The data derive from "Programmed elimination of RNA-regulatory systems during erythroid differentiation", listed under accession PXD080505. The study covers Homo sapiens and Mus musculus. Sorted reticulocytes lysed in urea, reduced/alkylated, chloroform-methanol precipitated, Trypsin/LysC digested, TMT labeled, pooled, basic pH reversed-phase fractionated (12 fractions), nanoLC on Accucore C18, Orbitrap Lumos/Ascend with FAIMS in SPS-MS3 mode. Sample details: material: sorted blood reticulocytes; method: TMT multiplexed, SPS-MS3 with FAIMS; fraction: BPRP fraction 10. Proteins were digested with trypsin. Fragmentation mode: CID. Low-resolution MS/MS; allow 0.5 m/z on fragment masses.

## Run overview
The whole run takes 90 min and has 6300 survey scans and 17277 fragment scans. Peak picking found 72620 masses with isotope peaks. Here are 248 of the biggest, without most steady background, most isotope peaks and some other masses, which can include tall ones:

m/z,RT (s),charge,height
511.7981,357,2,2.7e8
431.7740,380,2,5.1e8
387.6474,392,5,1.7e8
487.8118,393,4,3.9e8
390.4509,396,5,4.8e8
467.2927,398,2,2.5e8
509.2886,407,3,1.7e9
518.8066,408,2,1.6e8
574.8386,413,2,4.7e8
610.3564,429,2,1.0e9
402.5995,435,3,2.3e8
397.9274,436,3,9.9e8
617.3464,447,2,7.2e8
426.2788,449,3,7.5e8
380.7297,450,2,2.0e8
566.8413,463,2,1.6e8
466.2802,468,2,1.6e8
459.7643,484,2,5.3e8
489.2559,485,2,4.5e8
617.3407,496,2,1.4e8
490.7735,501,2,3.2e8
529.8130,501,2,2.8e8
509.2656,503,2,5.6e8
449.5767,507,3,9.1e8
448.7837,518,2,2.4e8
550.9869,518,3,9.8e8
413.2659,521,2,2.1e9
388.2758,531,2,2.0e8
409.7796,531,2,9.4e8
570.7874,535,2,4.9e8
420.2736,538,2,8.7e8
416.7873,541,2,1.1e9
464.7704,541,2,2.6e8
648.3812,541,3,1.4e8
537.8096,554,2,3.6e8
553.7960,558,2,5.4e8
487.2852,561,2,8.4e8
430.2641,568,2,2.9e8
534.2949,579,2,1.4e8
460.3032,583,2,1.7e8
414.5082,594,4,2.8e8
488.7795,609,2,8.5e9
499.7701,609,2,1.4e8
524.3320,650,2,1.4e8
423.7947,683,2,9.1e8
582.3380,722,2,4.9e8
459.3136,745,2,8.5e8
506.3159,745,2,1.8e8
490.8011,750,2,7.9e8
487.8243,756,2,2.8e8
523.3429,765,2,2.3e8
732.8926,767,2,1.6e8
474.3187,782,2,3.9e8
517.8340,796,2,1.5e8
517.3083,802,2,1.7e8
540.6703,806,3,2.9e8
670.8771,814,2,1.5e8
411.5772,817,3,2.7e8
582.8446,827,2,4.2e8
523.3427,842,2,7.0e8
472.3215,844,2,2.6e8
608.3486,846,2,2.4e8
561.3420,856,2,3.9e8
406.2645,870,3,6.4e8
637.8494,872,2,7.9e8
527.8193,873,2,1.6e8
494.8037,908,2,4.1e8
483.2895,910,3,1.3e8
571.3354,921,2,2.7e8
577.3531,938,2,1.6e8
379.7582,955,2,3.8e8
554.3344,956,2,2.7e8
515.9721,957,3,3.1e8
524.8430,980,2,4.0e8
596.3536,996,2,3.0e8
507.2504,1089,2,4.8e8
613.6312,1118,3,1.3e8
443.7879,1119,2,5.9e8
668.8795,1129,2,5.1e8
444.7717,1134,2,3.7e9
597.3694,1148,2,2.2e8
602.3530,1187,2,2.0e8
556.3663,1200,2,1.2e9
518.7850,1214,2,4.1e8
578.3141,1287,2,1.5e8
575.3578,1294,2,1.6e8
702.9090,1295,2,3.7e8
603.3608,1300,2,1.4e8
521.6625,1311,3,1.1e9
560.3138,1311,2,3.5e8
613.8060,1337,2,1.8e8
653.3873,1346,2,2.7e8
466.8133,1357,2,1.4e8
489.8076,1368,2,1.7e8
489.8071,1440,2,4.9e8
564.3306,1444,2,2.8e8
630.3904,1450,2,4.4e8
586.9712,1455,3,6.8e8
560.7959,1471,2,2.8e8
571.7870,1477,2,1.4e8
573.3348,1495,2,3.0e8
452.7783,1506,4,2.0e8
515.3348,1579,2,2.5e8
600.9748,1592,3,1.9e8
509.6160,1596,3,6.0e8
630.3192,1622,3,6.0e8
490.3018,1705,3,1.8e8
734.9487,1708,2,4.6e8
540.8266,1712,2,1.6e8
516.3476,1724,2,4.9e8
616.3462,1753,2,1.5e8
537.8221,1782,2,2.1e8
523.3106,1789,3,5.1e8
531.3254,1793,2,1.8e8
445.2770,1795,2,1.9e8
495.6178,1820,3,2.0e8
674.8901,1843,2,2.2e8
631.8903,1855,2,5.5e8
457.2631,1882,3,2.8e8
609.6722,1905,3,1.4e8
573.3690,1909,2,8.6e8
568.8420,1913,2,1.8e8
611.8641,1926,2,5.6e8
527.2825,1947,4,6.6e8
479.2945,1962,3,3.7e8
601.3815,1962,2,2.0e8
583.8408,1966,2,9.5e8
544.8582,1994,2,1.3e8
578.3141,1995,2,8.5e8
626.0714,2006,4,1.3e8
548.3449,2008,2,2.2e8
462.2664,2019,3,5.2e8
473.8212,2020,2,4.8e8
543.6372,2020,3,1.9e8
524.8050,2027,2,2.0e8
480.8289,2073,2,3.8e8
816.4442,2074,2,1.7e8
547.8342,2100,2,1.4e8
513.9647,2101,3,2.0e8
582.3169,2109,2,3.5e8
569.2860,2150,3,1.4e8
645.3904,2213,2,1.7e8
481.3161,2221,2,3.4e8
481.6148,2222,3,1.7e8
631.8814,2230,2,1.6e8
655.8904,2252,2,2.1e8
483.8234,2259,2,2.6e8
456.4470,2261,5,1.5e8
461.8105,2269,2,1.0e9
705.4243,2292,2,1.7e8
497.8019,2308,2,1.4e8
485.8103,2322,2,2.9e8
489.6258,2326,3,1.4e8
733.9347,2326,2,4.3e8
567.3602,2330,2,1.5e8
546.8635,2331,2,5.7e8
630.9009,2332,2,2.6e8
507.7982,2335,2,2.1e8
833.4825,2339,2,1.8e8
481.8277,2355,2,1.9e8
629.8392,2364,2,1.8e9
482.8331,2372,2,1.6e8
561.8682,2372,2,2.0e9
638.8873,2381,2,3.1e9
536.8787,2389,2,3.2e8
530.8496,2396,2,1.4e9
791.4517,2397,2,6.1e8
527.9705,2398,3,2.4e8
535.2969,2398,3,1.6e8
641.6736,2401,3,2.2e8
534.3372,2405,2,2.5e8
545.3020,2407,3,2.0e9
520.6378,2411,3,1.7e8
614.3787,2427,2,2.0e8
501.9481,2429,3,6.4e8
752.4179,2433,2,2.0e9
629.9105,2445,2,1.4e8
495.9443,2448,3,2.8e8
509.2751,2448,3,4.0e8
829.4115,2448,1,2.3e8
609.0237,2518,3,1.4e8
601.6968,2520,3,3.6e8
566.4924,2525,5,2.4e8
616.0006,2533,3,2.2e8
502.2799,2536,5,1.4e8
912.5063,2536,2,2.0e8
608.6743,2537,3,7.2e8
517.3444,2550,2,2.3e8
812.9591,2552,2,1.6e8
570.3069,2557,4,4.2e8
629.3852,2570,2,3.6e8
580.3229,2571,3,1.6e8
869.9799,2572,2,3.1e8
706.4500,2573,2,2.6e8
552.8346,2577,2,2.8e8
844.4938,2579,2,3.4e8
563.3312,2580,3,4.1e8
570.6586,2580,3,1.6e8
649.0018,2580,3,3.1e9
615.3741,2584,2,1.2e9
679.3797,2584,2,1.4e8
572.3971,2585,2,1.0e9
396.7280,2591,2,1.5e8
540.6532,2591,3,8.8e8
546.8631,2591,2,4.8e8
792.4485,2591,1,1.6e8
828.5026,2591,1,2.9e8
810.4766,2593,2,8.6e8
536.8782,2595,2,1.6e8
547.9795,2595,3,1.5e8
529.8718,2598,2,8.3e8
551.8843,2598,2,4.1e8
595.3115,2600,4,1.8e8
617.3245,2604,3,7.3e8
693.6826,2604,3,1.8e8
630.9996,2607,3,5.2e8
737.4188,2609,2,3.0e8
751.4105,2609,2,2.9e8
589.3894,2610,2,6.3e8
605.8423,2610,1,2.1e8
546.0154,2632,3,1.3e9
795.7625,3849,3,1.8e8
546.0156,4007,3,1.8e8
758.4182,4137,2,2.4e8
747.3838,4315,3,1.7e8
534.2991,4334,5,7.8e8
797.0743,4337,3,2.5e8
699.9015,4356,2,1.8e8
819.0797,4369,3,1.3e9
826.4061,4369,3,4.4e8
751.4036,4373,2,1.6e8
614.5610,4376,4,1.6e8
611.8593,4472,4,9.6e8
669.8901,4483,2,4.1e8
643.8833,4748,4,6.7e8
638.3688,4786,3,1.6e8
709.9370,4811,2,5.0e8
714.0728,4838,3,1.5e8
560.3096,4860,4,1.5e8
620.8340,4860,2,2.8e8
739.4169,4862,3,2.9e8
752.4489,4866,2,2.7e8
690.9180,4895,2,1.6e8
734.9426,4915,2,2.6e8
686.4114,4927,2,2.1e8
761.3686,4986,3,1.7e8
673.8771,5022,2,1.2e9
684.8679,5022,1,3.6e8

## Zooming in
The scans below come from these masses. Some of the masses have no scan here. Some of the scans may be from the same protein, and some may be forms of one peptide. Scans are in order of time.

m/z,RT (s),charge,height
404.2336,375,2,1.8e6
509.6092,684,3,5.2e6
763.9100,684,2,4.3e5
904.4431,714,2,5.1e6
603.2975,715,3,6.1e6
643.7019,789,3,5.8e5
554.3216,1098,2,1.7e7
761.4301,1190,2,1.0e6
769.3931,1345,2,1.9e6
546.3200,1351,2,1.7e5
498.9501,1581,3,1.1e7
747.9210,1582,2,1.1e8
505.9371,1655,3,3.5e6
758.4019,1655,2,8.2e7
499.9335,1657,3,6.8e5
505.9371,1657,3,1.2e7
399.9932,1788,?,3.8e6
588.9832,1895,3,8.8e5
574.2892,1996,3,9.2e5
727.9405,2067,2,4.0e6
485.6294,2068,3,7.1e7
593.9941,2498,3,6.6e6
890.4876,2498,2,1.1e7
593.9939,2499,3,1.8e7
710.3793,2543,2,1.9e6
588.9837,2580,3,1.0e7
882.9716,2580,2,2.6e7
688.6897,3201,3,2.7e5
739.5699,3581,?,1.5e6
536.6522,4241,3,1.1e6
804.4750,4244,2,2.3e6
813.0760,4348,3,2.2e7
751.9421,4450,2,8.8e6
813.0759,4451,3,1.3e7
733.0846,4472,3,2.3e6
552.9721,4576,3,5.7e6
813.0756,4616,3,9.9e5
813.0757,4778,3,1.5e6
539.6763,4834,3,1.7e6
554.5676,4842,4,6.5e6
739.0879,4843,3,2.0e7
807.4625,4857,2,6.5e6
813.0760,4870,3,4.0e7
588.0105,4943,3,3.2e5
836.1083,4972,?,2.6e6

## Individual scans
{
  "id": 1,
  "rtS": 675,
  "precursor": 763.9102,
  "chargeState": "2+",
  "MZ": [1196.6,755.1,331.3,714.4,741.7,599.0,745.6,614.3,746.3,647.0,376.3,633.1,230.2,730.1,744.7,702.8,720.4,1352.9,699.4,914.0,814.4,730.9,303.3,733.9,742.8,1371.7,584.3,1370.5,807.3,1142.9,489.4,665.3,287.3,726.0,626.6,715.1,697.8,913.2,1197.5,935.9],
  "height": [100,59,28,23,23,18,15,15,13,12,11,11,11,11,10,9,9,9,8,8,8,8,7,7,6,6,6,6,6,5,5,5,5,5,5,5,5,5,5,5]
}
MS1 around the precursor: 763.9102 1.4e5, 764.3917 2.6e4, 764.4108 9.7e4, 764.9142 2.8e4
Labelled peaks:
m/z 814.4: y7
m/z 1196.6: y11
m/z 331.3: b1 +(+229.16)-T
m/z 614.3: b4 +PGE
m/z 1352.9: b11
m/z 303.3: a1
m/z 599.0: y11++ or y5
m/z 755.1: parent-H2O++
m/z 1197.5: y11 iso1
First choice: (+229.16)-TPGEVNTSLHSR [98%]

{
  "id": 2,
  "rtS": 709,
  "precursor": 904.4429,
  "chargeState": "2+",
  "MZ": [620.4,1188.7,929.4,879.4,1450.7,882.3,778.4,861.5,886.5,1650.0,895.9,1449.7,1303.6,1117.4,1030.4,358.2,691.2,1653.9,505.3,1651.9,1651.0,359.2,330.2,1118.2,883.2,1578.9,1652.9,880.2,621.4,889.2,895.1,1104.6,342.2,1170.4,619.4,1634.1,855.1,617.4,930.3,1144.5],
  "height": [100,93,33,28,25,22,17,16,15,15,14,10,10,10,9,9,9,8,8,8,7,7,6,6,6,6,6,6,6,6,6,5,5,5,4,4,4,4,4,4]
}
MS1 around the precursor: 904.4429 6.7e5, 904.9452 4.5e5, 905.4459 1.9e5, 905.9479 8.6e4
Labelled peaks:
m/z 359.2: y3 +PSR
m/z 617.4: y6 +GSN
m/z 929.4: y9 +PQS
m/z 1030.4: y10 +T
m/z 1117.4: y11 +S
m/z 1188.7: y12 +A
m/z 1303.6: y13 +D
m/z 1450.7: y14 +F
m/z 358.2: b1 +(+229.16)-Q
m/z 505.3: b2 +F
m/z 620.4: b3 +D
m/z 691.2: b4 +A
m/z 778.4: b5 +S
m/z 879.4: b6 +T
m/z 1104.6: b8 +PQ
m/z 1449.7: b12
m/z 342.2: y3-NH3
m/z 1170.4: y12-H2O
m/z 861.5: b6-H2O
m/z 330.2: a1
m/z 621.4: b3 iso1
m/z 930.3: y9 iso1
First choice: (+229.16)-QFDASTPQSGSNPSR [99%]

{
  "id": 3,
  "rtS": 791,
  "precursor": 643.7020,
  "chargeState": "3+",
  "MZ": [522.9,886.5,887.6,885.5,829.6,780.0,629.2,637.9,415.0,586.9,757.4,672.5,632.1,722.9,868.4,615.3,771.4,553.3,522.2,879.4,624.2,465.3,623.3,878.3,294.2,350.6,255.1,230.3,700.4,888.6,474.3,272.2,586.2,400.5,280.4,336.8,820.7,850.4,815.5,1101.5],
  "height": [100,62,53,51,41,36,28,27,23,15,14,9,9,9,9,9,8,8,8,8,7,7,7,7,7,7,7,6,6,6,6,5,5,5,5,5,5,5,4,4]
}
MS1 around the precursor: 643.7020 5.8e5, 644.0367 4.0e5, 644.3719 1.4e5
Labelled peaks:
m/z 272.2: y2 +PR
m/z 586.2: y5 +TNV
m/z 757.4: y7 +GN
m/z 885.5: y8 +Q
m/z 1101.5: y10 +TD
m/z 415.0: b3++ +(+229.16)-K(+229.16)IQ
m/z 465.3: b4++ +T
m/z 522.9: b5++ +D
m/z 586.9: b6++ +Q
m/z 722.9: b9++ +GNT
m/z 780.0: b10++ +N
m/z 829.6: b11++ +V
m/z 878.3: b12++ +P
m/z 255.1: y2-NH3
m/z 868.4: y8-NH3
m/z 615.3: y11++ or b7++
m/z 771.4: b10-H2O++ or b10-NH3++
m/z 637.9: parent-H2O+++
First choice: (+229.16)-K(+229.16)IQTDQGNTNVPR [99%]

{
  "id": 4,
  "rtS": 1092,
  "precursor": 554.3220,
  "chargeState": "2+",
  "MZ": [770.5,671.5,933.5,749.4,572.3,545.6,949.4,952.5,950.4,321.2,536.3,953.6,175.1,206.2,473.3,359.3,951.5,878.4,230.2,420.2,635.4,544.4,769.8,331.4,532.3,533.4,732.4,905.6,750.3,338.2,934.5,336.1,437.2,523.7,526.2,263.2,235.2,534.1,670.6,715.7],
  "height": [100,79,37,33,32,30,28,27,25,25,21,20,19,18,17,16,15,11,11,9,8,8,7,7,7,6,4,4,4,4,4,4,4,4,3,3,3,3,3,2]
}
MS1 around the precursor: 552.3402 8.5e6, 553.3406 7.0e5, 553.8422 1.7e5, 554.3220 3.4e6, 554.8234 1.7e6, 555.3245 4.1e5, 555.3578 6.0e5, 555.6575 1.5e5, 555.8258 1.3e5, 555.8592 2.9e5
Labelled peaks:
m/z 175.1: y1 +R
m/z 338.2: y2 +Y
m/z 437.2: y3 +V
m/z 536.3: y4 +V
m/z 635.4: y5 +V
m/z 749.4: y6 +N
m/z 359.3: b1 +(+229.16)-E
m/z 473.3: b2 +N
m/z 572.3: b3 +V
m/z 671.5: b4 +V
m/z 770.5: b5 +V
m/z 933.5: b6 +Y
m/z 321.2: y2-NH3
m/z 420.2: y3-NH3
m/z 732.4: y6-NH3
m/z 331.4: a1
m/z 544.4: a3
m/z 905.6: a6
m/z 545.6: parent-H2O++
m/z 750.3: y6 iso1
m/z 934.5: b6 iso1
First choice: (+229.16)-ENVVVYR [99%]

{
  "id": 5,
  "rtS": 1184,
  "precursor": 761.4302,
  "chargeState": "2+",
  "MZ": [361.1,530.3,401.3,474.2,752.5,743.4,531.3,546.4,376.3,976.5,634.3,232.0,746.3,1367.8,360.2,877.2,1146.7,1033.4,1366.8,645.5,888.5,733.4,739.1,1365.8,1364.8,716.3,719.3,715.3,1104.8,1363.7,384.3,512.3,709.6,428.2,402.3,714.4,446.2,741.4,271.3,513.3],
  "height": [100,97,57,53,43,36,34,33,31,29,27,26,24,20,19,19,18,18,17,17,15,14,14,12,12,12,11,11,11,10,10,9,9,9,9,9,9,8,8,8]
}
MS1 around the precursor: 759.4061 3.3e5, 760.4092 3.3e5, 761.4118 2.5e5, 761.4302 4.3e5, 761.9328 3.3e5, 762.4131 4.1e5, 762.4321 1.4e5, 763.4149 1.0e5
Labelled peaks:
m/z 376.3: y1 +K(+229.16)
m/z 546.4: y3 +GI
m/z 645.5: y4 +V
m/z 888.5: y6 +EN
m/z 1104.8: y8 +SE
m/z 634.3: b4
m/z 976.5: b7 +ENV
m/z 1033.4: b8 +G
m/z 1146.7: b9 +I
m/z 741.4: y5-H2O
m/z 752.5: parent-H2O++
First choice: (+229.16)-STSEENVGIK(+229.16) [99%]

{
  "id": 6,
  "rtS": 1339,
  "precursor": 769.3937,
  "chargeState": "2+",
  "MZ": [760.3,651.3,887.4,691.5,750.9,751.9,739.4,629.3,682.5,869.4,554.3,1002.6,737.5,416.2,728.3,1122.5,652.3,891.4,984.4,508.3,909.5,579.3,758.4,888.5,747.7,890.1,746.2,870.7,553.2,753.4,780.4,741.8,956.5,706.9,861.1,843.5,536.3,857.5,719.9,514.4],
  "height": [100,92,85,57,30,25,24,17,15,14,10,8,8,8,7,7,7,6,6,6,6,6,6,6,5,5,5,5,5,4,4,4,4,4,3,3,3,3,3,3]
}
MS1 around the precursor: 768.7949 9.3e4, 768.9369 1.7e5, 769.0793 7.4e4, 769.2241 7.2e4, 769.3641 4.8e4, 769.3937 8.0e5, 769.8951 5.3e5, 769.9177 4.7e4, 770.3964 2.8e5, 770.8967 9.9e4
Labelled peaks:
m/z 416.2: y4
m/z 780.4: y8
m/z 909.5: y9 +E
m/z 514.4: b3 +(+229.16)-VNA
m/z 629.3: b4 +D
m/z 758.4: b5 +E
m/z 857.5: b6 +V
m/z 1122.5: b9 +GGE(+21.98)
m/z 891.4: y9-H2O
m/z 760.3: parent-H2O++
First choice: (+229.16)-VNADEVGGEALGR plus a sodium ion in place of a proton (+21.982 Da), site not determined [40%]; or something else [60%]

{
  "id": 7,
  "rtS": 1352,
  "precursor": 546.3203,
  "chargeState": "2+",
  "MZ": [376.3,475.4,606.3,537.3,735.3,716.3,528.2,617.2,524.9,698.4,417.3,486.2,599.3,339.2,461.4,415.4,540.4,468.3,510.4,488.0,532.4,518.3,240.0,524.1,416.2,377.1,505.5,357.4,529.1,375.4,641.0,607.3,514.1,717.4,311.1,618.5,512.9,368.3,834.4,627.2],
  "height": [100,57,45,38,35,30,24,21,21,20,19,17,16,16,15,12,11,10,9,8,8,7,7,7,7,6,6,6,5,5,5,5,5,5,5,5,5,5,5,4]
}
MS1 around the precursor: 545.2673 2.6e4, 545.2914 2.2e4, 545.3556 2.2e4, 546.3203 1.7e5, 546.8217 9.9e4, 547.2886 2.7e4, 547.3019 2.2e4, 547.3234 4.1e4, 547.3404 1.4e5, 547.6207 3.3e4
Labelled peaks:
m/z 376.3: y1 +K(+229.16)
m/z 475.4: y2 +V
m/z 606.3: y3 +M
m/z 735.3: y4 +E
m/z 368.3: y4++
m/z 834.4: y5 +V
m/z 461.4: y6++ +S
m/z 486.2: b5
m/z 617.2: b6 +M
m/z 716.3: b7 +V
m/z 339.2: b4-H2O
m/z 599.3: b6-H2O
m/z 698.4: b7-H2O
m/z 537.3: parent-H2O++
m/z 377.1: y1 iso1
m/z 607.3: y3 iso1
First choice: VASVEMVK(+229.16) [99%]

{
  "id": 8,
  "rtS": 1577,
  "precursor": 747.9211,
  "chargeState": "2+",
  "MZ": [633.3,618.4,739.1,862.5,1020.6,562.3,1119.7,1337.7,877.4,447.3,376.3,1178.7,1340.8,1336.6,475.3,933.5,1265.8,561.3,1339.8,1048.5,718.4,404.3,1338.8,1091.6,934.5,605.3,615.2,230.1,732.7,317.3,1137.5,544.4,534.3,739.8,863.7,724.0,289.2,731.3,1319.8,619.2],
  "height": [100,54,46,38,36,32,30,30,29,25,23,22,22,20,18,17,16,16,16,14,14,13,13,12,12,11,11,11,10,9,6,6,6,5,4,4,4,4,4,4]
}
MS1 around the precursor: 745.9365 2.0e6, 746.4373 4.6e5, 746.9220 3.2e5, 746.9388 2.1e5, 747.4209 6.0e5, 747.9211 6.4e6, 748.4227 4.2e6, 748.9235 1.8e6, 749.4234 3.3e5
Labelled peaks:
m/z 561.3: y3 +NAK(+229.16)
m/z 618.4: y4 +G
m/z 862.5: y6 +IM
m/z 933.5: y7 +A
m/z 1020.6: y8 +S
m/z 1091.6: y9 +A
m/z 1178.7: y10 +S
m/z 317.3: b1 +(+229.16)-S
m/z 404.3: b2 +S
m/z 475.3: b3 +A
m/z 562.3: b4 +S
m/z 633.3: b5 +A
m/z 877.4: b7 +IM
m/z 1048.5: b9 +GN
m/z 1119.7: b10 +A
m/z 731.3: y5-H2O
m/z 615.2: b5-H2O
m/z 289.2: a1
m/z 534.3: a4
m/z 718.4: a6
m/z 376.3: y1 or a2
m/z 447.3: y2 or a3
m/z 739.1: parent-H2O++
m/z 619.2: y4 iso1
m/z 863.7: y6 iso1
First choice: (+229.16)-SSASAIMGNAK(+229.16) [99%]

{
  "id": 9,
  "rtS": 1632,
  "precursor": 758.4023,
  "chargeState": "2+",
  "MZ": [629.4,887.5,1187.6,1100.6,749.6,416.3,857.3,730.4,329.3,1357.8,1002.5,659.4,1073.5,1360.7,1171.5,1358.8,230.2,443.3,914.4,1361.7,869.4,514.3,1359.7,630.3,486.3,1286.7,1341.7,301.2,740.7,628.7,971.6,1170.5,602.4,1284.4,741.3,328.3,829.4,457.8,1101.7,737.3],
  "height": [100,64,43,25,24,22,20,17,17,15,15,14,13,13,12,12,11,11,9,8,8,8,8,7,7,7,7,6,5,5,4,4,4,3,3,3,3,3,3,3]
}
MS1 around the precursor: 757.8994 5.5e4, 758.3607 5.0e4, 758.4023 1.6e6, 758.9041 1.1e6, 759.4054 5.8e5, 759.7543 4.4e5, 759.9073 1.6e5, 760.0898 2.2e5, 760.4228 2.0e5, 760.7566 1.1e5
Labelled peaks:
m/z 416.3: y4
m/z 602.4: y6 +GE
m/z 659.4: y7 +G
m/z 887.5: y9 +EV
m/z 1002.5: y10 +D
m/z 1073.5: y11 +A
m/z 1187.6: y12 +N
m/z 329.3: b1 +(+229.16)-V
m/z 443.3: b2 +N
m/z 514.3: b3 +A
m/z 629.4: b4 +D
m/z 914.4: b7 +EVG
m/z 971.6: b8 +G
m/z 1100.6: b9 +E
m/z 1171.5: b10 +A
m/z 1341.7: b12 +LG
m/z 328.3: y3-NH3
m/z 869.4: y9-H2O
m/z 1170.5: y12-NH3
m/z 301.2: a1
m/z 486.3: a3
m/z 730.4: a5
m/z 829.4: a6
m/z 749.6: parent-H2O++
m/z 630.3: b4 iso1
m/z 1101.7: b9 iso1
First choice: (+229.16)-VNADEVGGEALGR [99%]

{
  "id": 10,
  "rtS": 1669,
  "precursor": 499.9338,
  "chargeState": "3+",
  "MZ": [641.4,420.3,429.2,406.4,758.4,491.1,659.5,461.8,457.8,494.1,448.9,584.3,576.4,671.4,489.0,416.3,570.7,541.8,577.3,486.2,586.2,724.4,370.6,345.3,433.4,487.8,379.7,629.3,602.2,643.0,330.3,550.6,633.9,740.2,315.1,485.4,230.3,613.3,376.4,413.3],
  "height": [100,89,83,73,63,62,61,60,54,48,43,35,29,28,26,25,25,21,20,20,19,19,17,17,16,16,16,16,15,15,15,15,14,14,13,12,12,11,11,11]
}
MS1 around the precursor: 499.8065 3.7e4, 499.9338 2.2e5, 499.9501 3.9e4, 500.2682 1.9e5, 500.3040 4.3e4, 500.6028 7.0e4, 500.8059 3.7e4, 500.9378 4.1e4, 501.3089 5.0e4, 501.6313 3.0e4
Relative to scan 9, the neutral mass is about 18.01 Da lighter. Recurring here: scan 9's b4 and y4. Moved by the same mass: that scan's y6 to 584.3, y7 to 641.4.
Labelled peaks:
m/z 345.3: y3 +LGR
m/z 416.3: y4 +A
m/z 584.3: y6 +GE(-18.01)
m/z 641.4: y7 +G
m/z 629.3: b4
m/z 758.4: b5 +E
m/z 429.2: b6++ +V
m/z 457.8: b7++ +G
m/z 486.2: b8++ +G
m/z 541.8: b9++ +E(-18.01)
m/z 633.9: b11++ +AL
m/z 420.3: b6-H2O++
m/z 448.9: b7-H2O++
m/z 494.1: parent-H2O+++
First choice: (+229.16)-VNADEVGGE(-18.01)ALGR [75%]; or (+229.16)-VNADE(-18.01)VGGEALGR [15%]

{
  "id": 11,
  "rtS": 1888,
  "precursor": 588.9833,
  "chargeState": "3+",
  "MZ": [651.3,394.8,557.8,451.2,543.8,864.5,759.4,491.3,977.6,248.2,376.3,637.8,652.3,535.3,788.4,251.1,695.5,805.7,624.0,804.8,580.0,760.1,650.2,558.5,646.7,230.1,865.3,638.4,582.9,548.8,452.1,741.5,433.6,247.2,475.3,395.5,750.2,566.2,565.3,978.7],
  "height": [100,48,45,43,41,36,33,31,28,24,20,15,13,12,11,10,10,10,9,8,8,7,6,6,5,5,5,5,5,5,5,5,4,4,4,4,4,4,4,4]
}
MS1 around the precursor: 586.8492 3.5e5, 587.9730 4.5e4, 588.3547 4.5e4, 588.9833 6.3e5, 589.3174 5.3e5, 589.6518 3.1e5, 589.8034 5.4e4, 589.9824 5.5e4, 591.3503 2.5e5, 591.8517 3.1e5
Labelled peaks:
m/z 376.3: y1 +K(+229.16)
m/z 491.3: y2 +D
m/z 651.3: y3 +C(+57.02)
m/z 788.4: y4 +H
m/z 394.8: y4++
m/z 451.2: y5++ +L
m/z 535.3: b3 +(+229.16)-FAS
m/z 864.5: b6 +LSE
m/z 977.6: b7 +L
m/z 557.8: b8++ +H
m/z 637.8: b9++ +C(+57.02)
m/z 695.5: b10++ +D
m/z 548.8: b8-H2O++
m/z 652.3: y3 iso1
m/z 865.3: b6 iso1
m/z 978.7: b7 iso1
First choice: (+229.16)-FASLSELHC(+57.02)DK(+229.16) [99%]

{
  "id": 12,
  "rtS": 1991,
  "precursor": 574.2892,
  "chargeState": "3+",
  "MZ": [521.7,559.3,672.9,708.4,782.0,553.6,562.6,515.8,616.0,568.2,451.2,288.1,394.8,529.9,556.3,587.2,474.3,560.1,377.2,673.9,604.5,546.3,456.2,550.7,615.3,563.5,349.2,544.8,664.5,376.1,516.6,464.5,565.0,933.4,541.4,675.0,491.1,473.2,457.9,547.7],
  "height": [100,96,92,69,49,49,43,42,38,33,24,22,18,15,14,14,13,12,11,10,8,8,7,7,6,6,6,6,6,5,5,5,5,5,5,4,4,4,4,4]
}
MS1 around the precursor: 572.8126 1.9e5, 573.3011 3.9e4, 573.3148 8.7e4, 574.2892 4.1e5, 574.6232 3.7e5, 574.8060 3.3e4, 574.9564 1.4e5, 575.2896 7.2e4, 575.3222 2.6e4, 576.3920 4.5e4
Labelled peaks:
m/z 376.1: y1 +K(+229.16)
m/z 394.8: y4++ +HC(+57.02)D
m/z 451.2: y5++ +L
m/z 515.8: y6++ +E
m/z 559.3: y7++ +S
m/z 672.9: y9++ +NL
m/z 708.4: y10++ +A
m/z 782.0: y11++ +F
m/z 521.7: y11+++
m/z 377.2: b4
m/z 604.5: b6 +NL
m/z 933.4: b9 +SEL
m/z 288.1: b3-H2O
m/z 587.2: b6-NH3
m/z 349.2: a4
m/z 474.3: y2-NH3 or b5-NH3
m/z 616.0: y8++ or b11++
m/z 568.2: parent-H2O+++
First choice: GTFANLSELHC(+57.02)DK(+229.16) [99%]

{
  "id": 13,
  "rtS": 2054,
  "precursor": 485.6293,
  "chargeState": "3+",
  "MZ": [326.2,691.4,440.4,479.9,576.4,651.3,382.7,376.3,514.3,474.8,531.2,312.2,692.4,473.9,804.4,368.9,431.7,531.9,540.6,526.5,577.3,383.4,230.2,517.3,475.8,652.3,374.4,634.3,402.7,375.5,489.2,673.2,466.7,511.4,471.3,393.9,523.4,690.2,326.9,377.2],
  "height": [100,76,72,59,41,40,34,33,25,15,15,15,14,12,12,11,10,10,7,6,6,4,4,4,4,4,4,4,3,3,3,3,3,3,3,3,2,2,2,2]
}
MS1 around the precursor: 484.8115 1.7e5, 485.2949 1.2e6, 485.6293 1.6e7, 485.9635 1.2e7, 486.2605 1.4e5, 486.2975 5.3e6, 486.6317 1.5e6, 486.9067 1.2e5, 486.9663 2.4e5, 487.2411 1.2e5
Labelled peaks:
m/z 376.3: y1 +K(+229.16)
m/z 489.2: y2 +L
m/z 576.4: y3 +S
m/z 691.4: y4 +D
m/z 804.4: y5 +L
m/z 402.7: y5++
m/z 514.3: b3 +(+229.16)-GLN
m/z 651.3: b4 +H
m/z 326.2: b4++
m/z 382.7: b5++ +L
m/z 440.4: b6++ +D
m/z 634.3: b4-NH3
m/z 474.8: b7-H2O++
m/z 531.2: b8-H2O++
m/z 431.7: b6-NH3++ or b6-H2O++
m/z 479.9: parent-H2O+++
m/z 377.2: y1 iso1
m/z 577.3: y3 iso1
m/z 652.3: b4 iso1
m/z 692.4: y4 iso1
First choice: (+229.16)-GLNHLDSLK(+229.16) [99%]

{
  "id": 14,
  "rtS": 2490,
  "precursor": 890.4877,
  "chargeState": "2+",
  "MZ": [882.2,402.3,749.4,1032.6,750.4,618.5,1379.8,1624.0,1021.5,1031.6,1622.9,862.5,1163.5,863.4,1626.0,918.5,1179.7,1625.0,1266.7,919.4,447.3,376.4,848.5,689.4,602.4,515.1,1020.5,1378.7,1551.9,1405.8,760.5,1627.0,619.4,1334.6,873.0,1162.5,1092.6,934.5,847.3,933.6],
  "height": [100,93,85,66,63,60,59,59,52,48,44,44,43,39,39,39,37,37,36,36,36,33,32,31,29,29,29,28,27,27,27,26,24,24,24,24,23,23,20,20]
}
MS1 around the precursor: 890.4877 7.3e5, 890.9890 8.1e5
Against scan 8, this peptide measures about 285.13 Da heavier. The peaks in common include that scan's y4, y6, y7 and y8. Shifted by that mass: that scan's b1 to 602.4 (b4 here), b2 to 689.4 (b5 here), b3 to 760.5 (b6 here), b4 to 847.3 (b7 here), b5 to 918.5 (b8 here).
Labelled peaks:
m/z 376.4: y1 +K(+229.16)
m/z 447.3: y2 +A
m/z 618.5: y4 +GN
m/z 749.4: y5 +M
m/z 862.5: y6 +I
m/z 933.6: y7 +A
m/z 1020.5: y8 +S
m/z 1378.7: y12
m/z 402.3: b2 +(+229.16)-GD
m/z 602.4: b4 +LS
m/z 689.4: b5 +S
m/z 760.5: b6 +A
m/z 847.3: b7 +S
m/z 918.5: b8 +A
m/z 1031.6: b9 +I
m/z 1162.5: b10 +M
m/z 619.4: y4 iso1
First choice: (+229.16)-GDLSSASAIMGNAK(+229.16) [99%]

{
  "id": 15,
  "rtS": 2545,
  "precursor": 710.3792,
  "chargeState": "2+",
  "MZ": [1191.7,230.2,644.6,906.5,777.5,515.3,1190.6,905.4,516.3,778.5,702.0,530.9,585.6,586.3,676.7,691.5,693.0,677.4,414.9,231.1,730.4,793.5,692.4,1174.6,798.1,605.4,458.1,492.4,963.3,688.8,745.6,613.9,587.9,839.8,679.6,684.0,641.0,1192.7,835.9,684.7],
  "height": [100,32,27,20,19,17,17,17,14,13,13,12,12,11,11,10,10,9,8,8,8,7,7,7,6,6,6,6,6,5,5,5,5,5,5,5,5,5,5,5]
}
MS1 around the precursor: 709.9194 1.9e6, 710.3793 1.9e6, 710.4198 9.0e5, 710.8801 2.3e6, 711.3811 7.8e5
Labelled peaks:
m/z 230.2: y2 +PN
m/z 458.1: y4 +PM
m/z 515.3: y5 +G
m/z 492.4: b2 +(+229.16)-VY
m/z 605.4: b3 +I
m/z 676.7: b4 +A
m/z 777.5: b5 +T
m/z 905.4: b6 +Q
m/z 1190.6: b9 +GPM
First choice: (+229.16)-VYIATQGPMPN [99%]

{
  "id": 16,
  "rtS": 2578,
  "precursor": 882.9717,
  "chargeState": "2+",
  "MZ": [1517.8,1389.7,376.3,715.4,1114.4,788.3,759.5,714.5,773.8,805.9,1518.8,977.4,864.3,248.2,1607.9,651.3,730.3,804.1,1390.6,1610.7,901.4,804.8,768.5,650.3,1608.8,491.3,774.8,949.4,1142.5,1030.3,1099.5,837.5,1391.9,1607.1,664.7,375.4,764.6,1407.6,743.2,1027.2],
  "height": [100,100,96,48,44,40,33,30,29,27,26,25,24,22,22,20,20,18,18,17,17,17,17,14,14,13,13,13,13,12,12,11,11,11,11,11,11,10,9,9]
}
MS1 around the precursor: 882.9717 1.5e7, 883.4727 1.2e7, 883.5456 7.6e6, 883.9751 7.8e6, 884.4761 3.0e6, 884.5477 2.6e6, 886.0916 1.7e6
The same neutral mass as scan 11, in a different charge state, but 12 min later. The peaks in common include scan 11's b6, b7, y1, y2, y3 and y4.
Labelled peaks:
m/z 376.3: y1 +K(+229.16)
m/z 491.3: y2 +D
m/z 651.3: y3 +C(+57.02)
m/z 788.3: y4 +H
m/z 901.4: y5 +L
m/z 1030.3: y6 +E
m/z 864.3: b6
m/z 977.4: b7 +L
m/z 1114.4: b8 +H
m/z 1389.7: b10 +C(+57.02)D
m/z 1099.5: y7-H2O
m/z 650.3: y9-H2O++
m/z 949.4: a7
m/z 1390.6: b10 iso1
First choice: (+229.16)-FASLSELHC(+57.02)DK(+229.16) [99%]

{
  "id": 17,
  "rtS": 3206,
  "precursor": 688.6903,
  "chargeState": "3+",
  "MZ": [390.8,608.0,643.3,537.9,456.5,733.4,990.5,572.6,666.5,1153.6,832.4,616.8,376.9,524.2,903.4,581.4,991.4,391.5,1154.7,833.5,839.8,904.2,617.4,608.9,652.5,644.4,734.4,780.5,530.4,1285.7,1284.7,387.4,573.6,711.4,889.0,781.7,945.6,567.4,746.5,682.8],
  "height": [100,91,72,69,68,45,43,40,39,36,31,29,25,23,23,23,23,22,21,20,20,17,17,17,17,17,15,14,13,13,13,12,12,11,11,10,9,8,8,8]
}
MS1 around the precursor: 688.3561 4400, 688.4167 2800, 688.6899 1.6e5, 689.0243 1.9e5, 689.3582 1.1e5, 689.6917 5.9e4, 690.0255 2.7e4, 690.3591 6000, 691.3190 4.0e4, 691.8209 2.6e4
Labelled peaks:
m/z 387.4: y3 +VIR
m/z 733.4: y6 +C(+57.02)AD
m/z 832.4: y7 +V
m/z 903.4: y8 +A
m/z 990.5: y9 +S
m/z 1153.6: y10 +Y
m/z 1284.7: y11 +M
m/z 711.4: y12++ +H
m/z 530.4: b3 +(+229.16)-VSN
m/z 643.3: b4 +L
m/z 780.5: b5 +H
m/z 390.8: b5++
m/z 456.5: b6++ +M
m/z 537.9: b7++ +Y
m/z 581.4: b8++ +S
m/z 616.8: b9++ +A
m/z 666.5: b10++ +V
m/z 746.5: b11++ +C(+57.02)
m/z 839.8: b13++ +AD
m/z 889.0: b14++ +V
m/z 945.6: b15++ +I
m/z 608.0: b9-H2O++
m/z 682.8: parent-H2O+++
m/z 644.4: b4 iso1
m/z 734.4: y6 iso1
m/z 833.5: y7 iso1
m/z 904.2: y8 iso1
m/z 991.4: y9 iso1
m/z 1154.7: y10 iso1
m/z 1285.7: y11 iso1
First choice: (+229.16)-VSNLHMYSAVC(+57.02)ADVIR [99%]

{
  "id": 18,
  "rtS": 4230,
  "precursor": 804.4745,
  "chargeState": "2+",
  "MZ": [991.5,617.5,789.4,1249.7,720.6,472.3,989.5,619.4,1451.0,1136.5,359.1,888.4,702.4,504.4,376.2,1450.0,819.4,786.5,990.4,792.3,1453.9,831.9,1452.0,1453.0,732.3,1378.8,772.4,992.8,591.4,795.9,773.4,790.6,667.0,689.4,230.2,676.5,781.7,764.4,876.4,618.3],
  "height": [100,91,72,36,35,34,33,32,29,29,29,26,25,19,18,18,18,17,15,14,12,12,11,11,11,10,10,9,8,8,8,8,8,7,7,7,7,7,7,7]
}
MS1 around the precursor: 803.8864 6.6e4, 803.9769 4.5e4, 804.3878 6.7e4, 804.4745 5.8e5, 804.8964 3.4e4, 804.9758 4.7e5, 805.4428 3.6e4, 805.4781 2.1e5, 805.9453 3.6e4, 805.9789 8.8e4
Labelled peaks:
m/z 376.2: y1 +K(+229.16)
m/z 504.4: y2 +Q
m/z 617.5: y3 +L
m/z 732.3: y4 +D
m/z 789.4: y5 +G
m/z 888.4: y6 +V
m/z 989.5: y7 +T
m/z 1136.5: y8 +F
m/z 1249.7: y9 +L
m/z 359.1: b1 +(+229.16)-E
m/z 472.3: b2 +L
m/z 619.4: b3 +F
m/z 720.6: b4 +T
m/z 819.4: b5 +V
m/z 876.4: b6 +G
m/z 991.5: b7 +D
m/z 772.4: y5-NH3
m/z 702.4: b4-H2O
m/z 591.4: a3
m/z 618.3: y3 iso1
m/z 790.6: y5 iso1
m/z 990.4: y7 iso1
First choice: (+229.16)-ELFTVGDLQK(+229.16) [99%]

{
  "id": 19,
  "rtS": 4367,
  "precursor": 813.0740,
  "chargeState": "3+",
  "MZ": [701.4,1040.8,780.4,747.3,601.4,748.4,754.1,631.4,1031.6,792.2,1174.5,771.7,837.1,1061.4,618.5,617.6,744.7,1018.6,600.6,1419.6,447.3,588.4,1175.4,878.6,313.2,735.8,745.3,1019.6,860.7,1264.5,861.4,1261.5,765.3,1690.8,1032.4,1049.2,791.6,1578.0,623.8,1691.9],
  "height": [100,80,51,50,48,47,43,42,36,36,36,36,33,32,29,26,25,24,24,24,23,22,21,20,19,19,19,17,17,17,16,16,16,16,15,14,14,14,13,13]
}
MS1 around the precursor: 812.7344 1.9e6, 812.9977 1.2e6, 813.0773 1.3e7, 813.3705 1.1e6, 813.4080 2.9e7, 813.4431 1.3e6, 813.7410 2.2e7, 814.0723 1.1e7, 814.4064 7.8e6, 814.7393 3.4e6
Labelled peaks: none
First choice: no peptide assigned

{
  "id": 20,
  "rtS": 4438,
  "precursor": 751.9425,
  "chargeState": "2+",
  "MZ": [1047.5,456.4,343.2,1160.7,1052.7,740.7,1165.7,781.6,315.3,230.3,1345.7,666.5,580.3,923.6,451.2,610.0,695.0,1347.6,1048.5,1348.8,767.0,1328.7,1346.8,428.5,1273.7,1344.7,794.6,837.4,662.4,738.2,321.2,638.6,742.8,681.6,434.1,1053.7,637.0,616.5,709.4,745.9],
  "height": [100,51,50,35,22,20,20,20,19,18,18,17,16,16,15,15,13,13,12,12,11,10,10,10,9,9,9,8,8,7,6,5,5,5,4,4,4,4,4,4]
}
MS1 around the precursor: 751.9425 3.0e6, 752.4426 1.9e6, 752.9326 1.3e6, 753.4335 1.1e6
Labelled peaks:
m/z 451.2: y3 +IYR
m/z 580.3: y4 +E
m/z 709.4: y5 +E
m/z 837.4: y6 +Q
m/z 1047.5: y8 +PL
m/z 1160.7: y9 +L
m/z 343.2: b1 +(+229.16)-L
m/z 456.4: b2 +L
m/z 666.5: b4 +PL
m/z 794.6: b5 +Q
m/z 923.6: b6 +E
m/z 1052.7: b7 +E
m/z 1165.7: b8 +I
m/z 1328.7: b9 +Y
m/z 321.2: y2-NH3
m/z 434.1: y3-NH3
m/z 315.3: a1
m/z 638.6: a4
m/z 1048.5: y8 iso1
m/z 1053.7: b7 iso1
First choice: (+229.16)-LLPLQEEIYR [99%]

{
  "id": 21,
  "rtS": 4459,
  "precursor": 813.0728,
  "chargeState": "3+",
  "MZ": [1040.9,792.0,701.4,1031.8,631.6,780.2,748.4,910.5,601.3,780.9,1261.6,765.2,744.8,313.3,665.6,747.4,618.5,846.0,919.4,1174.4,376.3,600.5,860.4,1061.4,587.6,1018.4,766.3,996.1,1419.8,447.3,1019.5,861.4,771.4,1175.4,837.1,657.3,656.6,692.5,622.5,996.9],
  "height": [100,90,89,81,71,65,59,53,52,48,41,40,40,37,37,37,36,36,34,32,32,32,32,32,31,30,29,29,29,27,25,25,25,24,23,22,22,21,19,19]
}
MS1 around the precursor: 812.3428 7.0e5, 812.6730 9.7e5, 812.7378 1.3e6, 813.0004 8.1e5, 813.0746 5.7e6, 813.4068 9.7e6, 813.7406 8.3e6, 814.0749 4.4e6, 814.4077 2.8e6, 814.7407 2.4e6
Labelled peaks: none
First choice: none found

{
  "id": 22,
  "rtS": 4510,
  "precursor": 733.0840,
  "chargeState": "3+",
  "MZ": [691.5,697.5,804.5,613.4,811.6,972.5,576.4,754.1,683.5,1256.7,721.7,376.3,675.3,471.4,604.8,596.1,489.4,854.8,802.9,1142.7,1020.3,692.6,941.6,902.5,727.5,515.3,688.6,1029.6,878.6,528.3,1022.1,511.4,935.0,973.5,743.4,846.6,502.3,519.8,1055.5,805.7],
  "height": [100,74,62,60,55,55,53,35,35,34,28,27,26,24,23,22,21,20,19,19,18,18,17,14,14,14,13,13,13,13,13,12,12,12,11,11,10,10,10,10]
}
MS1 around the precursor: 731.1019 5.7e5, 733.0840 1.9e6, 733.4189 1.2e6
Relative to scan 13, the neutral mass is about 742.36 Da heavier. Shared peaks include that scan's y1, y2, y3, y4 and y5. Moved by the same mass, divided by the ion's charge: that scan's b3 to 1256.7 (b10 here), b4++ to 697.5 (b11++ here), b5++ to 754.1 (b12++ here), b6++ to 811.6 (b13++ here).
Labelled peaks:
m/z 376.3: y1 +K(+229.16)
m/z 489.4: y2 +L
m/z 576.4: y3 +S
m/z 691.5: y4 +D
m/z 804.5: y5 +L
m/z 941.6: y6 +H
m/z 1055.5: y7 +N
m/z 528.3: y7++
m/z 613.4: y9++ +GL
m/z 878.6: y14++
m/z 935.0: y15++ +I
m/z 743.4: b5
m/z 972.5: b7 +ND
m/z 1029.6: b8 +G
m/z 515.3: b8++
m/z 1142.7: b9 +L
m/z 1256.7: b10 +N
m/z 697.5: b11++ +H
m/z 754.1: b12++ +L
m/z 811.6: b13++ +D
m/z 854.8: b14++ +S
m/z 471.4: y2-H2O or y6++
m/z 802.9: b13-NH3++ or b13-H2O++
m/z 692.6: y4 iso1
m/z 805.7: y5 iso1
m/z 973.5: b7 iso1
First choice: (+229.16)-VIT(-18.01)AFNDGLNHLDSLK(+229.16) [85%]; or something else [15%]

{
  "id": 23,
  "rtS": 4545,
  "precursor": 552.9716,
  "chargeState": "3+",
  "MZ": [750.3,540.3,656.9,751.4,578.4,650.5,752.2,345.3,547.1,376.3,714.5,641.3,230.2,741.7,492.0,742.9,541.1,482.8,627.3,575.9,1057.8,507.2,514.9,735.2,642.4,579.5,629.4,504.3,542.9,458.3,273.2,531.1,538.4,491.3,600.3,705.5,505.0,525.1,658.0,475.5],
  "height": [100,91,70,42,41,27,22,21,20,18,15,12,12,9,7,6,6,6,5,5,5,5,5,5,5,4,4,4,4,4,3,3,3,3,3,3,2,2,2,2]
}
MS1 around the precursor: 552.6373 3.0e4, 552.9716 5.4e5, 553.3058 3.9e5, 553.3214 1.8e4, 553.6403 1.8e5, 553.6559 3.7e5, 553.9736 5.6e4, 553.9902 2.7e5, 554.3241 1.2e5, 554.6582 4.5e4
Labelled peaks:
m/z 376.3: y1 +K(+229.16)
m/z 507.2: y2 +M
m/z 578.4: y3 +A
m/z 514.9: y7++
m/z 600.3: y9++ +GN
m/z 656.9: y10++ +I
m/z 345.3: b1 +(+229.16)-D
m/z 629.4: b4 +IGN
m/z 540.3: b8++
m/z 575.9: b9++ +A
m/z 641.3: b10++ +M
m/z 714.5: a5
m/z 547.1: parent-H2O+++
m/z 579.5: y3 iso1
First choice: (+229.16)-DIGNIISDAMK(+229.16), carrying a sodium ion in place of a proton (+21.982 Da) at an undetermined site [90%]

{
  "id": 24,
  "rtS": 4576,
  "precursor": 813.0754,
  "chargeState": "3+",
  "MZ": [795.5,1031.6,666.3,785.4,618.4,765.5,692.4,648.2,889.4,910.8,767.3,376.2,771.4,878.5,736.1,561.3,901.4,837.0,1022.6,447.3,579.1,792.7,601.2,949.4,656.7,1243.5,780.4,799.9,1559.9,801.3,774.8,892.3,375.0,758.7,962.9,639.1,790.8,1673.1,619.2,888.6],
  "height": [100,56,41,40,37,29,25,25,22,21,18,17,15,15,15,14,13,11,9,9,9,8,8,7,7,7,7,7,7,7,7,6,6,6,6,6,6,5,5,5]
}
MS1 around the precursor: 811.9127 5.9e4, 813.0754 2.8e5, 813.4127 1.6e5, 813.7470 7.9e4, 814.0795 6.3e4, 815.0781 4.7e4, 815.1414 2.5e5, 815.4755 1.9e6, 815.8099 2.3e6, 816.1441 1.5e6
Labelled peaks:
m/z 376.2: y1 +K(+229.16)
m/z 447.3: y2 +A
m/z 561.3: y3 +N
m/z 618.4: y4 +G
m/z 765.5: y5 +M(+15.99)
m/z 878.5: y6 +I
m/z 774.8: y14++
m/z 892.3: y16++ +SF
m/z 889.4: b5
m/z 1243.5: b9
m/z 666.3: b10++ +S
m/z 1559.9: b13 +ASA
m/z 780.4: b13++
m/z 837.0: b14++ +I
m/z 910.8: b15++ +M(+15.99)
m/z 1031.6: b18++ +GNA
m/z 656.7: b10-H2O++
m/z 692.4: b11-H2O++
m/z 736.1: b12-H2O++
m/z 771.4: b13-H2O++
m/z 901.4: b15-H2O++
m/z 1022.6: b18-H2O++
First choice: (+229.16)-YFDSFGD(-18.01)LSSASAIM(+15.99)GNAK(+229.16) [35%]; or (+229.16)-YFDSFGDLS(-18.01)SASAIM(+15.99)GNAK(+229.16) [25%]; or (+229.16)-YFDSFGDLSS(-18.01)ASAIM(+15.99)GNAK(+229.16) [15%]; or (+229.16)-YFDSFGDLSSAS(-18.01)AIM(+15.99)GNAK(+229.16) [10%]; or something else [15%]

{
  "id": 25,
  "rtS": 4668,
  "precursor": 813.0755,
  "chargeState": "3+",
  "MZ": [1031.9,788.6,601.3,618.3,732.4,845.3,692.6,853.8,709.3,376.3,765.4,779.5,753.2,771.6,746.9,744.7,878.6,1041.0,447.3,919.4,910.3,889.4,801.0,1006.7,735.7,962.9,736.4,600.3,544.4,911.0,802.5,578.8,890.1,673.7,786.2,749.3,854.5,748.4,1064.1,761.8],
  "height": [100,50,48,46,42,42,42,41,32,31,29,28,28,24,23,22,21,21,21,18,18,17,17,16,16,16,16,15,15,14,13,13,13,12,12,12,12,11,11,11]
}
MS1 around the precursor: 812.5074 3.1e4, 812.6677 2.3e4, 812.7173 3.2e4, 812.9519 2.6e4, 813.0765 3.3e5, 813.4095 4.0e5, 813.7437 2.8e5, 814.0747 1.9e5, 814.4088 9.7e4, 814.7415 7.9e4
Labelled peaks:
m/z 376.3: y1 +K(+229.16)
m/z 447.3: y2 +A
m/z 618.3: y4 +GN
m/z 765.4: y5 +M(+15.99)
m/z 878.6: y6 +I
m/z 889.4: b5
m/z 910.3: b15++
m/z 1031.9: b18++ +GNA
m/z 544.4: y3-NH3
m/z 601.3: y4-NH3
m/z 748.4: y5-NH3
m/z 692.6: b11-H2O++
m/z 771.6: b13-H2O++
First choice: (+229.16)-YFDSFGD(-18.01)LSSASAIM(+15.99)GNAK(+229.16) [10%]; or (+229.16)-YFDS(-18.01)FGDLSSASAIM(+15.99)GNAK(+229.16) [5%]; or (+229.16)-YFD(-18.01)SFGDLSSASAIM(+15.99)GNAK(+229.16) [5%]; or something else [80%]

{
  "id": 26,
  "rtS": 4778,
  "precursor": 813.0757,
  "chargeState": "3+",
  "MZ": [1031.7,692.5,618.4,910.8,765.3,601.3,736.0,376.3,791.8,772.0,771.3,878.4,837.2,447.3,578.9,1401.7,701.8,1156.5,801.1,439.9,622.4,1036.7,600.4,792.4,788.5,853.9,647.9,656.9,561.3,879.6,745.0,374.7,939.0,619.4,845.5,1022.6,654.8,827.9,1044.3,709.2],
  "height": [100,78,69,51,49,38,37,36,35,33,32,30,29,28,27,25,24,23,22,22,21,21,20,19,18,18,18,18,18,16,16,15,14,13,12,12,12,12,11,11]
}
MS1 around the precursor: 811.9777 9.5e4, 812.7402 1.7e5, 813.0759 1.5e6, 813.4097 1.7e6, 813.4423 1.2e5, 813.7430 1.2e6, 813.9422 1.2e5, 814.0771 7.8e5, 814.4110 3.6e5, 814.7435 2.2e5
Labelled peaks:
m/z 376.3: y1 +K(+229.16)
m/z 447.3: y2 +A
m/z 561.3: y3 +N
m/z 618.4: y4 +G
m/z 765.3: y5 +M(+15.99)
m/z 878.4: y6 +I
m/z 439.9: y6++
m/z 1036.7: y8 +SA
m/z 1156.5: b8
m/z 578.9: b8++
m/z 622.4: b9++ +S
m/z 1401.7: b11 +SA
m/z 701.8: b11++
m/z 745.0: b12++ +S
m/z 837.2: b14++ +AI
m/z 910.8: b15++ +M(+15.99)
m/z 939.0: b16++ +G
m/z 1031.7: b18++ +NA
m/z 600.4: y4-H2O
m/z 656.9: b10-H2O++
m/z 692.5: b11-H2O++
m/z 736.0: b12-H2O++
m/z 771.3: b13-H2O++
m/z 827.9: b14-H2O++
m/z 1022.6: b18-H2O++
m/z 619.4: y4 iso1
m/z 879.6: y6 iso1
First choice: (+229.16)-YFDS(-18.01)FGDLSSASAIM(+15.99)GNAK(+229.16) [30%]; or (+229.16)-YFD(-18.01)SFGDLSSASAIM(+15.99)GNAK(+229.16) [30%]; or (+229.16)-YFDSFGD(-18.01)LSSASAIM(+15.99)GNAK(+229.16) [25%]; or something else [15%]

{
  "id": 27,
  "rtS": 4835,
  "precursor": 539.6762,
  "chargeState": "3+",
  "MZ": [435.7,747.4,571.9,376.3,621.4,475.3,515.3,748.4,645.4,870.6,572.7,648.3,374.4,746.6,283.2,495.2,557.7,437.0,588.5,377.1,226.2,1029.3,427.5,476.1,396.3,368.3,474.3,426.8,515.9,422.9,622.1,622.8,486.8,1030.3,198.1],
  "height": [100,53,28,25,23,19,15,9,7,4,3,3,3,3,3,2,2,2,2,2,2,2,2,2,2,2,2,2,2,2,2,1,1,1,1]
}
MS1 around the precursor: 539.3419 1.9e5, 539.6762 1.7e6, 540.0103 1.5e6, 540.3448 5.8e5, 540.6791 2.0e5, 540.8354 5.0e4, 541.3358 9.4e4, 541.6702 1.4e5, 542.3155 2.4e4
Labelled peaks:
m/z 376.3: y1 +K(+229.16)
m/z 475.3: y2 +V
m/z 588.5: y3 +L
m/z 645.4: y4 +G
m/z 870.6: y6 +PQ
m/z 435.7: y6++
m/z 648.3: b4
m/z 747.4: b5 +V
m/z 374.4: b5++
m/z 515.3: b8++ +PQG
m/z 571.9: b9++ +L
m/z 621.4: b10++ +V
m/z 377.1: y1 iso1
m/z 476.1: y2 iso1
m/z 748.4: b5 iso1
First choice: (+229.16)-SFLAVPQGLVK(+229.16) [99%]

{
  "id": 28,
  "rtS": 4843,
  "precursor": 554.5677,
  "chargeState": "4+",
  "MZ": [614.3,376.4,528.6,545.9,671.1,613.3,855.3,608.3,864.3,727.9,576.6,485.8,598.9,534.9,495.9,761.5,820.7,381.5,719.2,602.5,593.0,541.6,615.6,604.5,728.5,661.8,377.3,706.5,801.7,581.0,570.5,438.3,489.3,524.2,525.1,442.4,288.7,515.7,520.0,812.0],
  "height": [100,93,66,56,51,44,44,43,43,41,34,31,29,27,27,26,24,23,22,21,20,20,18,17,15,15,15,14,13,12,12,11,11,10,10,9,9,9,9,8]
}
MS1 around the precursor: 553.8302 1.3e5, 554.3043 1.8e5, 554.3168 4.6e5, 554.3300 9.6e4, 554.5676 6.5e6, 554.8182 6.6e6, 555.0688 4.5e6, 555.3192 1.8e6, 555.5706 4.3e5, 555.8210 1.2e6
Compared with scan 22, this peptide measures about 18.01 Da heavier. Recurring here: scan 22's y1, y2, y3 and y9++. Moved by the same mass, divided by the ion's charge: scan 22's b5 to 761.5, b8++ to 524.2, b11++ to 706.5, b13++ to 820.7, b14++ to 864.3.
Labelled peaks:
m/z 376.4: y1 +K(+229.16)
m/z 489.3: y2 +L
m/z 576.6: y3 +S
m/z 288.7: y3++
m/z 613.3: y9++
m/z 671.1: y10++ +D
m/z 727.9: y11++ +N
m/z 485.8: y11+++
m/z 801.7: y12++ +F
m/z 534.9: y12+++
m/z 442.4: b2 +(+229.16)-VI
m/z 614.3: b4 +TA
m/z 761.5: b5 +F
m/z 524.2: b8++ +NDG
m/z 581.0: b9++ +L
m/z 706.5: b11++ +NH
m/z 820.7: b13++ +LD
m/z 864.3: b14++ +S
m/z 377.3: y1 iso1
First choice: (+229.16)-VITAFNDGLNHLDSLK(+229.16) [99%]

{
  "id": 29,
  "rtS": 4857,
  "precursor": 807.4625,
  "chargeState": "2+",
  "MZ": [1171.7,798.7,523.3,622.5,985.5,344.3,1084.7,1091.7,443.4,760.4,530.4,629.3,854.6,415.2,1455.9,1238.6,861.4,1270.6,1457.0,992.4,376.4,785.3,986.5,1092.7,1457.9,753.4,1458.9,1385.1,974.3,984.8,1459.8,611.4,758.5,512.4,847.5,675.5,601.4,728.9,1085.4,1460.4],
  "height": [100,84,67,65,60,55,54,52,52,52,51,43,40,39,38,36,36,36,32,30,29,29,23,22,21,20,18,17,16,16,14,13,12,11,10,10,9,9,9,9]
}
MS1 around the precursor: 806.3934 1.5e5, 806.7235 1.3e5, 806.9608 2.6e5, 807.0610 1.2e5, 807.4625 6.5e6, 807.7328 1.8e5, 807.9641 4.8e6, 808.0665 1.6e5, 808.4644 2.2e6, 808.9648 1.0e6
Labelled peaks:
m/z 376.4: y1 +K(+229.16)
m/z 523.3: y2 +F
m/z 622.5: y3 +V
m/z 753.4: y4 +M
m/z 854.6: y5 +T
m/z 985.5: y6 +M
m/z 1084.7: y7 +V
m/z 1171.7: y8 +S
m/z 1270.6: y9 +V
m/z 344.3: b1 +(+229.16)-N
m/z 443.4: b2 +V
m/z 530.4: b3 +S
m/z 629.3: b4 +V
m/z 760.4: b5 +M
m/z 861.4: b6 +T
m/z 992.4: b7 +M
m/z 1091.7: b8 +V
m/z 1238.6: b9 +F
m/z 512.4: b3-H2O
m/z 611.4: b4-H2O
m/z 415.2: a2
m/z 601.4: a4
m/z 798.7: parent-H2O++
m/z 986.5: y6 iso1
m/z 1092.7: b8 iso1
First choice: (+229.16)-NVSVMTMVFK(+229.16) [99%]

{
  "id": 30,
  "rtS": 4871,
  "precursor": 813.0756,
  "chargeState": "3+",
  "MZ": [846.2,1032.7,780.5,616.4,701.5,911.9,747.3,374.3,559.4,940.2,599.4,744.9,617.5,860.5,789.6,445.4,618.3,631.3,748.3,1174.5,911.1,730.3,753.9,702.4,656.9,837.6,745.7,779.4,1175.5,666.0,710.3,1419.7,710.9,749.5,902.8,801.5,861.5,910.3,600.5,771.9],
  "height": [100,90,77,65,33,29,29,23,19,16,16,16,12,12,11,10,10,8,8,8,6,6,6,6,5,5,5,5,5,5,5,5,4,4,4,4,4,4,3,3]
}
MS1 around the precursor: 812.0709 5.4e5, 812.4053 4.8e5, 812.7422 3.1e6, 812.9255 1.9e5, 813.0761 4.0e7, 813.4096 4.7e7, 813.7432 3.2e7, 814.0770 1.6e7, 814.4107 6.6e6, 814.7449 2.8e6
Labelled peaks: none
First choice: unassigned

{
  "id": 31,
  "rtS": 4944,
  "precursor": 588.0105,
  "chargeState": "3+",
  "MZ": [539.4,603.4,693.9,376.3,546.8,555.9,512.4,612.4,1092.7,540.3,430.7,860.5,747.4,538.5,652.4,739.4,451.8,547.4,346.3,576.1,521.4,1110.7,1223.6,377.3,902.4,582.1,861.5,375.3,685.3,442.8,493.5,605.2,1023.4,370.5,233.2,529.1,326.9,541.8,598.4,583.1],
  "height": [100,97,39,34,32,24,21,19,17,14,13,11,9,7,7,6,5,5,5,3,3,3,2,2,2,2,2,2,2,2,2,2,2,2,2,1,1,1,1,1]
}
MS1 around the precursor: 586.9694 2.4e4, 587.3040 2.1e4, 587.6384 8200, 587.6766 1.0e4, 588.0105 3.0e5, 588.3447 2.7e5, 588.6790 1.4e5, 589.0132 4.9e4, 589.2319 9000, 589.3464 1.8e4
Labelled peaks:
m/z 376.3: y1 +K(+229.16)
m/z 539.4: y2 +Y
m/z 652.4: y3 +L
m/z 739.4: y4 +S
m/z 902.4: y5 +Y
m/z 451.8: y5++
m/z 747.4: b5
m/z 860.5: b6 +L
m/z 430.7: b6++
m/z 512.4: b7++ +Y
m/z 1110.7: b8 +S
m/z 555.9: b8++
m/z 1223.6: b9 +L
m/z 612.4: b9++
m/z 693.9: b10++ +Y
m/z 521.4: y2-H2O
m/z 1092.7: b8-H2O
m/z 546.8: b8-H2O++
m/z 603.4: b9-H2O++
m/z 377.3: y1 iso1
m/z 540.3: y2 iso1
m/z 861.5: b6 iso1
First choice: (+229.16)-EGIAFLYSLYK(+229.16) [99%]

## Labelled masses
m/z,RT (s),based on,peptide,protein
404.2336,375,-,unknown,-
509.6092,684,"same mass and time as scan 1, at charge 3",(+229.16)-TPGEVNTSLHSR,Ercc6l
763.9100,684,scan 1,(+229.16)-TPGEVNTSLHSR,Ercc6l
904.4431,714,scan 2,(+229.16)-QFDASTPQSGSNPSR,Ercc6l
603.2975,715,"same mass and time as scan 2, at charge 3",(+229.16)-QFDASTPQSGSNPSR,Ercc6l
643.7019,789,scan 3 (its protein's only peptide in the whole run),(+229.16)-K(+229.16)IQTDQGNTNVPR,gag-pol (rests on one peptide)
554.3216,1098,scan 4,(+229.16)-ENVVVYR,Ercc6l
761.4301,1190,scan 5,(+229.16)-STSEENVGIK(+229.16),Glmn
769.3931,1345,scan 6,"(+229.16)-VNADEVGGEALGR, carrying a sodium ion in place of a proton (+21.982 Da) at an undetermined site (only a guess)","a variant or close relative of Hbb-b1, if the peptide is right"
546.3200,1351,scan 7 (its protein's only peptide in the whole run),VASVEMVK(+229.16),Asns (rests on one peptide)
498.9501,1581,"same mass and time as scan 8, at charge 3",(+229.16)-SSASAIMGNAK(+229.16),Hbb-b1 (or a close relative)
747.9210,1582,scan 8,(+229.16)-SSASAIMGNAK(+229.16),Hbb-b1 (or a close relative)
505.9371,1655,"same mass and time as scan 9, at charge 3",(+229.16)-VNADEVGGEALGR,a variant or close relative of Hbb-b1
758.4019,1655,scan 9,(+229.16)-VNADEVGGEALGR,a variant or close relative of Hbb-b1
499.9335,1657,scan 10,(+229.16)-VNADEVGGE(-18.01)ALGR (site uncertain),a variant or close relative of Hbb-b1
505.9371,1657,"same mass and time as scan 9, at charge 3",(+229.16)-VNADEVGGEALGR,a variant or close relative of Hbb-b1
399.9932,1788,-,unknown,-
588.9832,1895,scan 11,(+229.16)-FASLSELHC(+57.02)DK(+229.16),Hbb-b1 (or a close relative)
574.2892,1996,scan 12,GTFANLSELHC(+57.02)DK(+229.16),a variant or close relative of Hbb-b1
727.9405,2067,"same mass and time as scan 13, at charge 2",(+229.16)-GLNHLDSLK(+229.16),Hbb-b1 (or a close relative)
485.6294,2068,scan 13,(+229.16)-GLNHLDSLK(+229.16),Hbb-b1 (or a close relative)
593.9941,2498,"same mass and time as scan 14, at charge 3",(+229.16)-GDLSSASAIMGNAK(+229.16),Hbb-b1 (or a close relative)
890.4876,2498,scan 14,(+229.16)-GDLSSASAIMGNAK(+229.16),Hbb-b1 (or a close relative)
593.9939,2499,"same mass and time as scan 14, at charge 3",(+229.16)-GDLSSASAIMGNAK(+229.16),Hbb-b1 (or a close relative)
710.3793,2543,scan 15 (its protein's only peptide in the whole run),(+229.16)-VYIATQGPMPN,Ptpn7 (rests on one peptide)
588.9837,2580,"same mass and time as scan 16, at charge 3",(+229.16)-FASLSELHC(+57.02)DK(+229.16),Hbb-b1 (or a close relative)
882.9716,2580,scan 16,(+229.16)-FASLSELHC(+57.02)DK(+229.16),Hbb-b1 (or a close relative)
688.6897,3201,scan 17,(+229.16)-VSNLHMYSAVC(+57.02)ADVIR,Eif2b5
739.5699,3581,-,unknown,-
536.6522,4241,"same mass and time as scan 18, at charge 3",(+229.16)-ELFTVGDLQK(+229.16),Ercc6l
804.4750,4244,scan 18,(+229.16)-ELFTVGDLQK(+229.16),Ercc6l
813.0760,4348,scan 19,unknown,-
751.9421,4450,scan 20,(+229.16)-LLPLQEEIYR,Ercc6l
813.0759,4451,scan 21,unknown,-
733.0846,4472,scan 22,(+229.16)-VIT(-18.01)AFNDGLNHLDSLK(+229.16),Hbb-b1 (or a close relative)
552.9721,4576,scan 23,(+229.16)-DIGNIISDAMK(+229.16) with a sodium ion in place of a proton (+21.982 Da); the site is not settled,Hspd1
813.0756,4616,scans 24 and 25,(+229.16)-YFDSFGD(-18.01)LSSASAIM(+15.99)GNAK(+229.16) (site uncertain),Hbb-b1 (or a close relative)
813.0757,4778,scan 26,(+229.16)-YFDS(-18.01)FGDLSSASAIM(+15.99)GNAK(+229.16) (site uncertain),Hbb-b1 (or a close relative)
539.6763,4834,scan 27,(+229.16)-SFLAVPQGLVK(+229.16),Glmn
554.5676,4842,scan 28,(+229.16)-VITAFNDGLNHLDSLK(+229.16),Hbb-b1 (or a close relative)
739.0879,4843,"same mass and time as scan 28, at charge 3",(+229.16)-VITAFNDGLNHLDSLK(+229.16),Hbb-b1 (or a close relative)
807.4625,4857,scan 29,(+229.16)-NVSVMTMVFK(+229.16),Eif2b5
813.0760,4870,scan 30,unknown,-
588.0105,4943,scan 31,(+229.16)-EGIAFLYSLYK(+229.16),Ercc6l
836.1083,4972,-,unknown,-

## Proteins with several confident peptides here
- Scans 1, 2, 4, 18, 20 and 31: 6 peptides of DNA excision repair protein ERCC-6-like (Ercc6l, Q8BHK9). These scans cover residues 103-113, 374-383, 580-586, 629-638, 1052-1066 and 1073-1084 of its 1240 residues.
- Scans 5 and 27: 2 peptides of Glomulin (Glmn, Q8BZM1). These scans cover residues 359-369 and 587-596 of its 596 residues.
- Scans 8, 9, 10, 11, 12, 13, 14, 16, 22, 24, 26 and 28: 8 peptides of Hemoglobin subunit beta-1 (Hbb-b1, P02088) or of its close relatives. Scans 6 and 25 may belong here too.
- Scans 17 and 29: 2 peptides of Translation initiation factor eIF2B subunit epsilon (Eif2b5, Q8CHW4). These scans cover residues 173-182 and 296-311 of its 717 residues.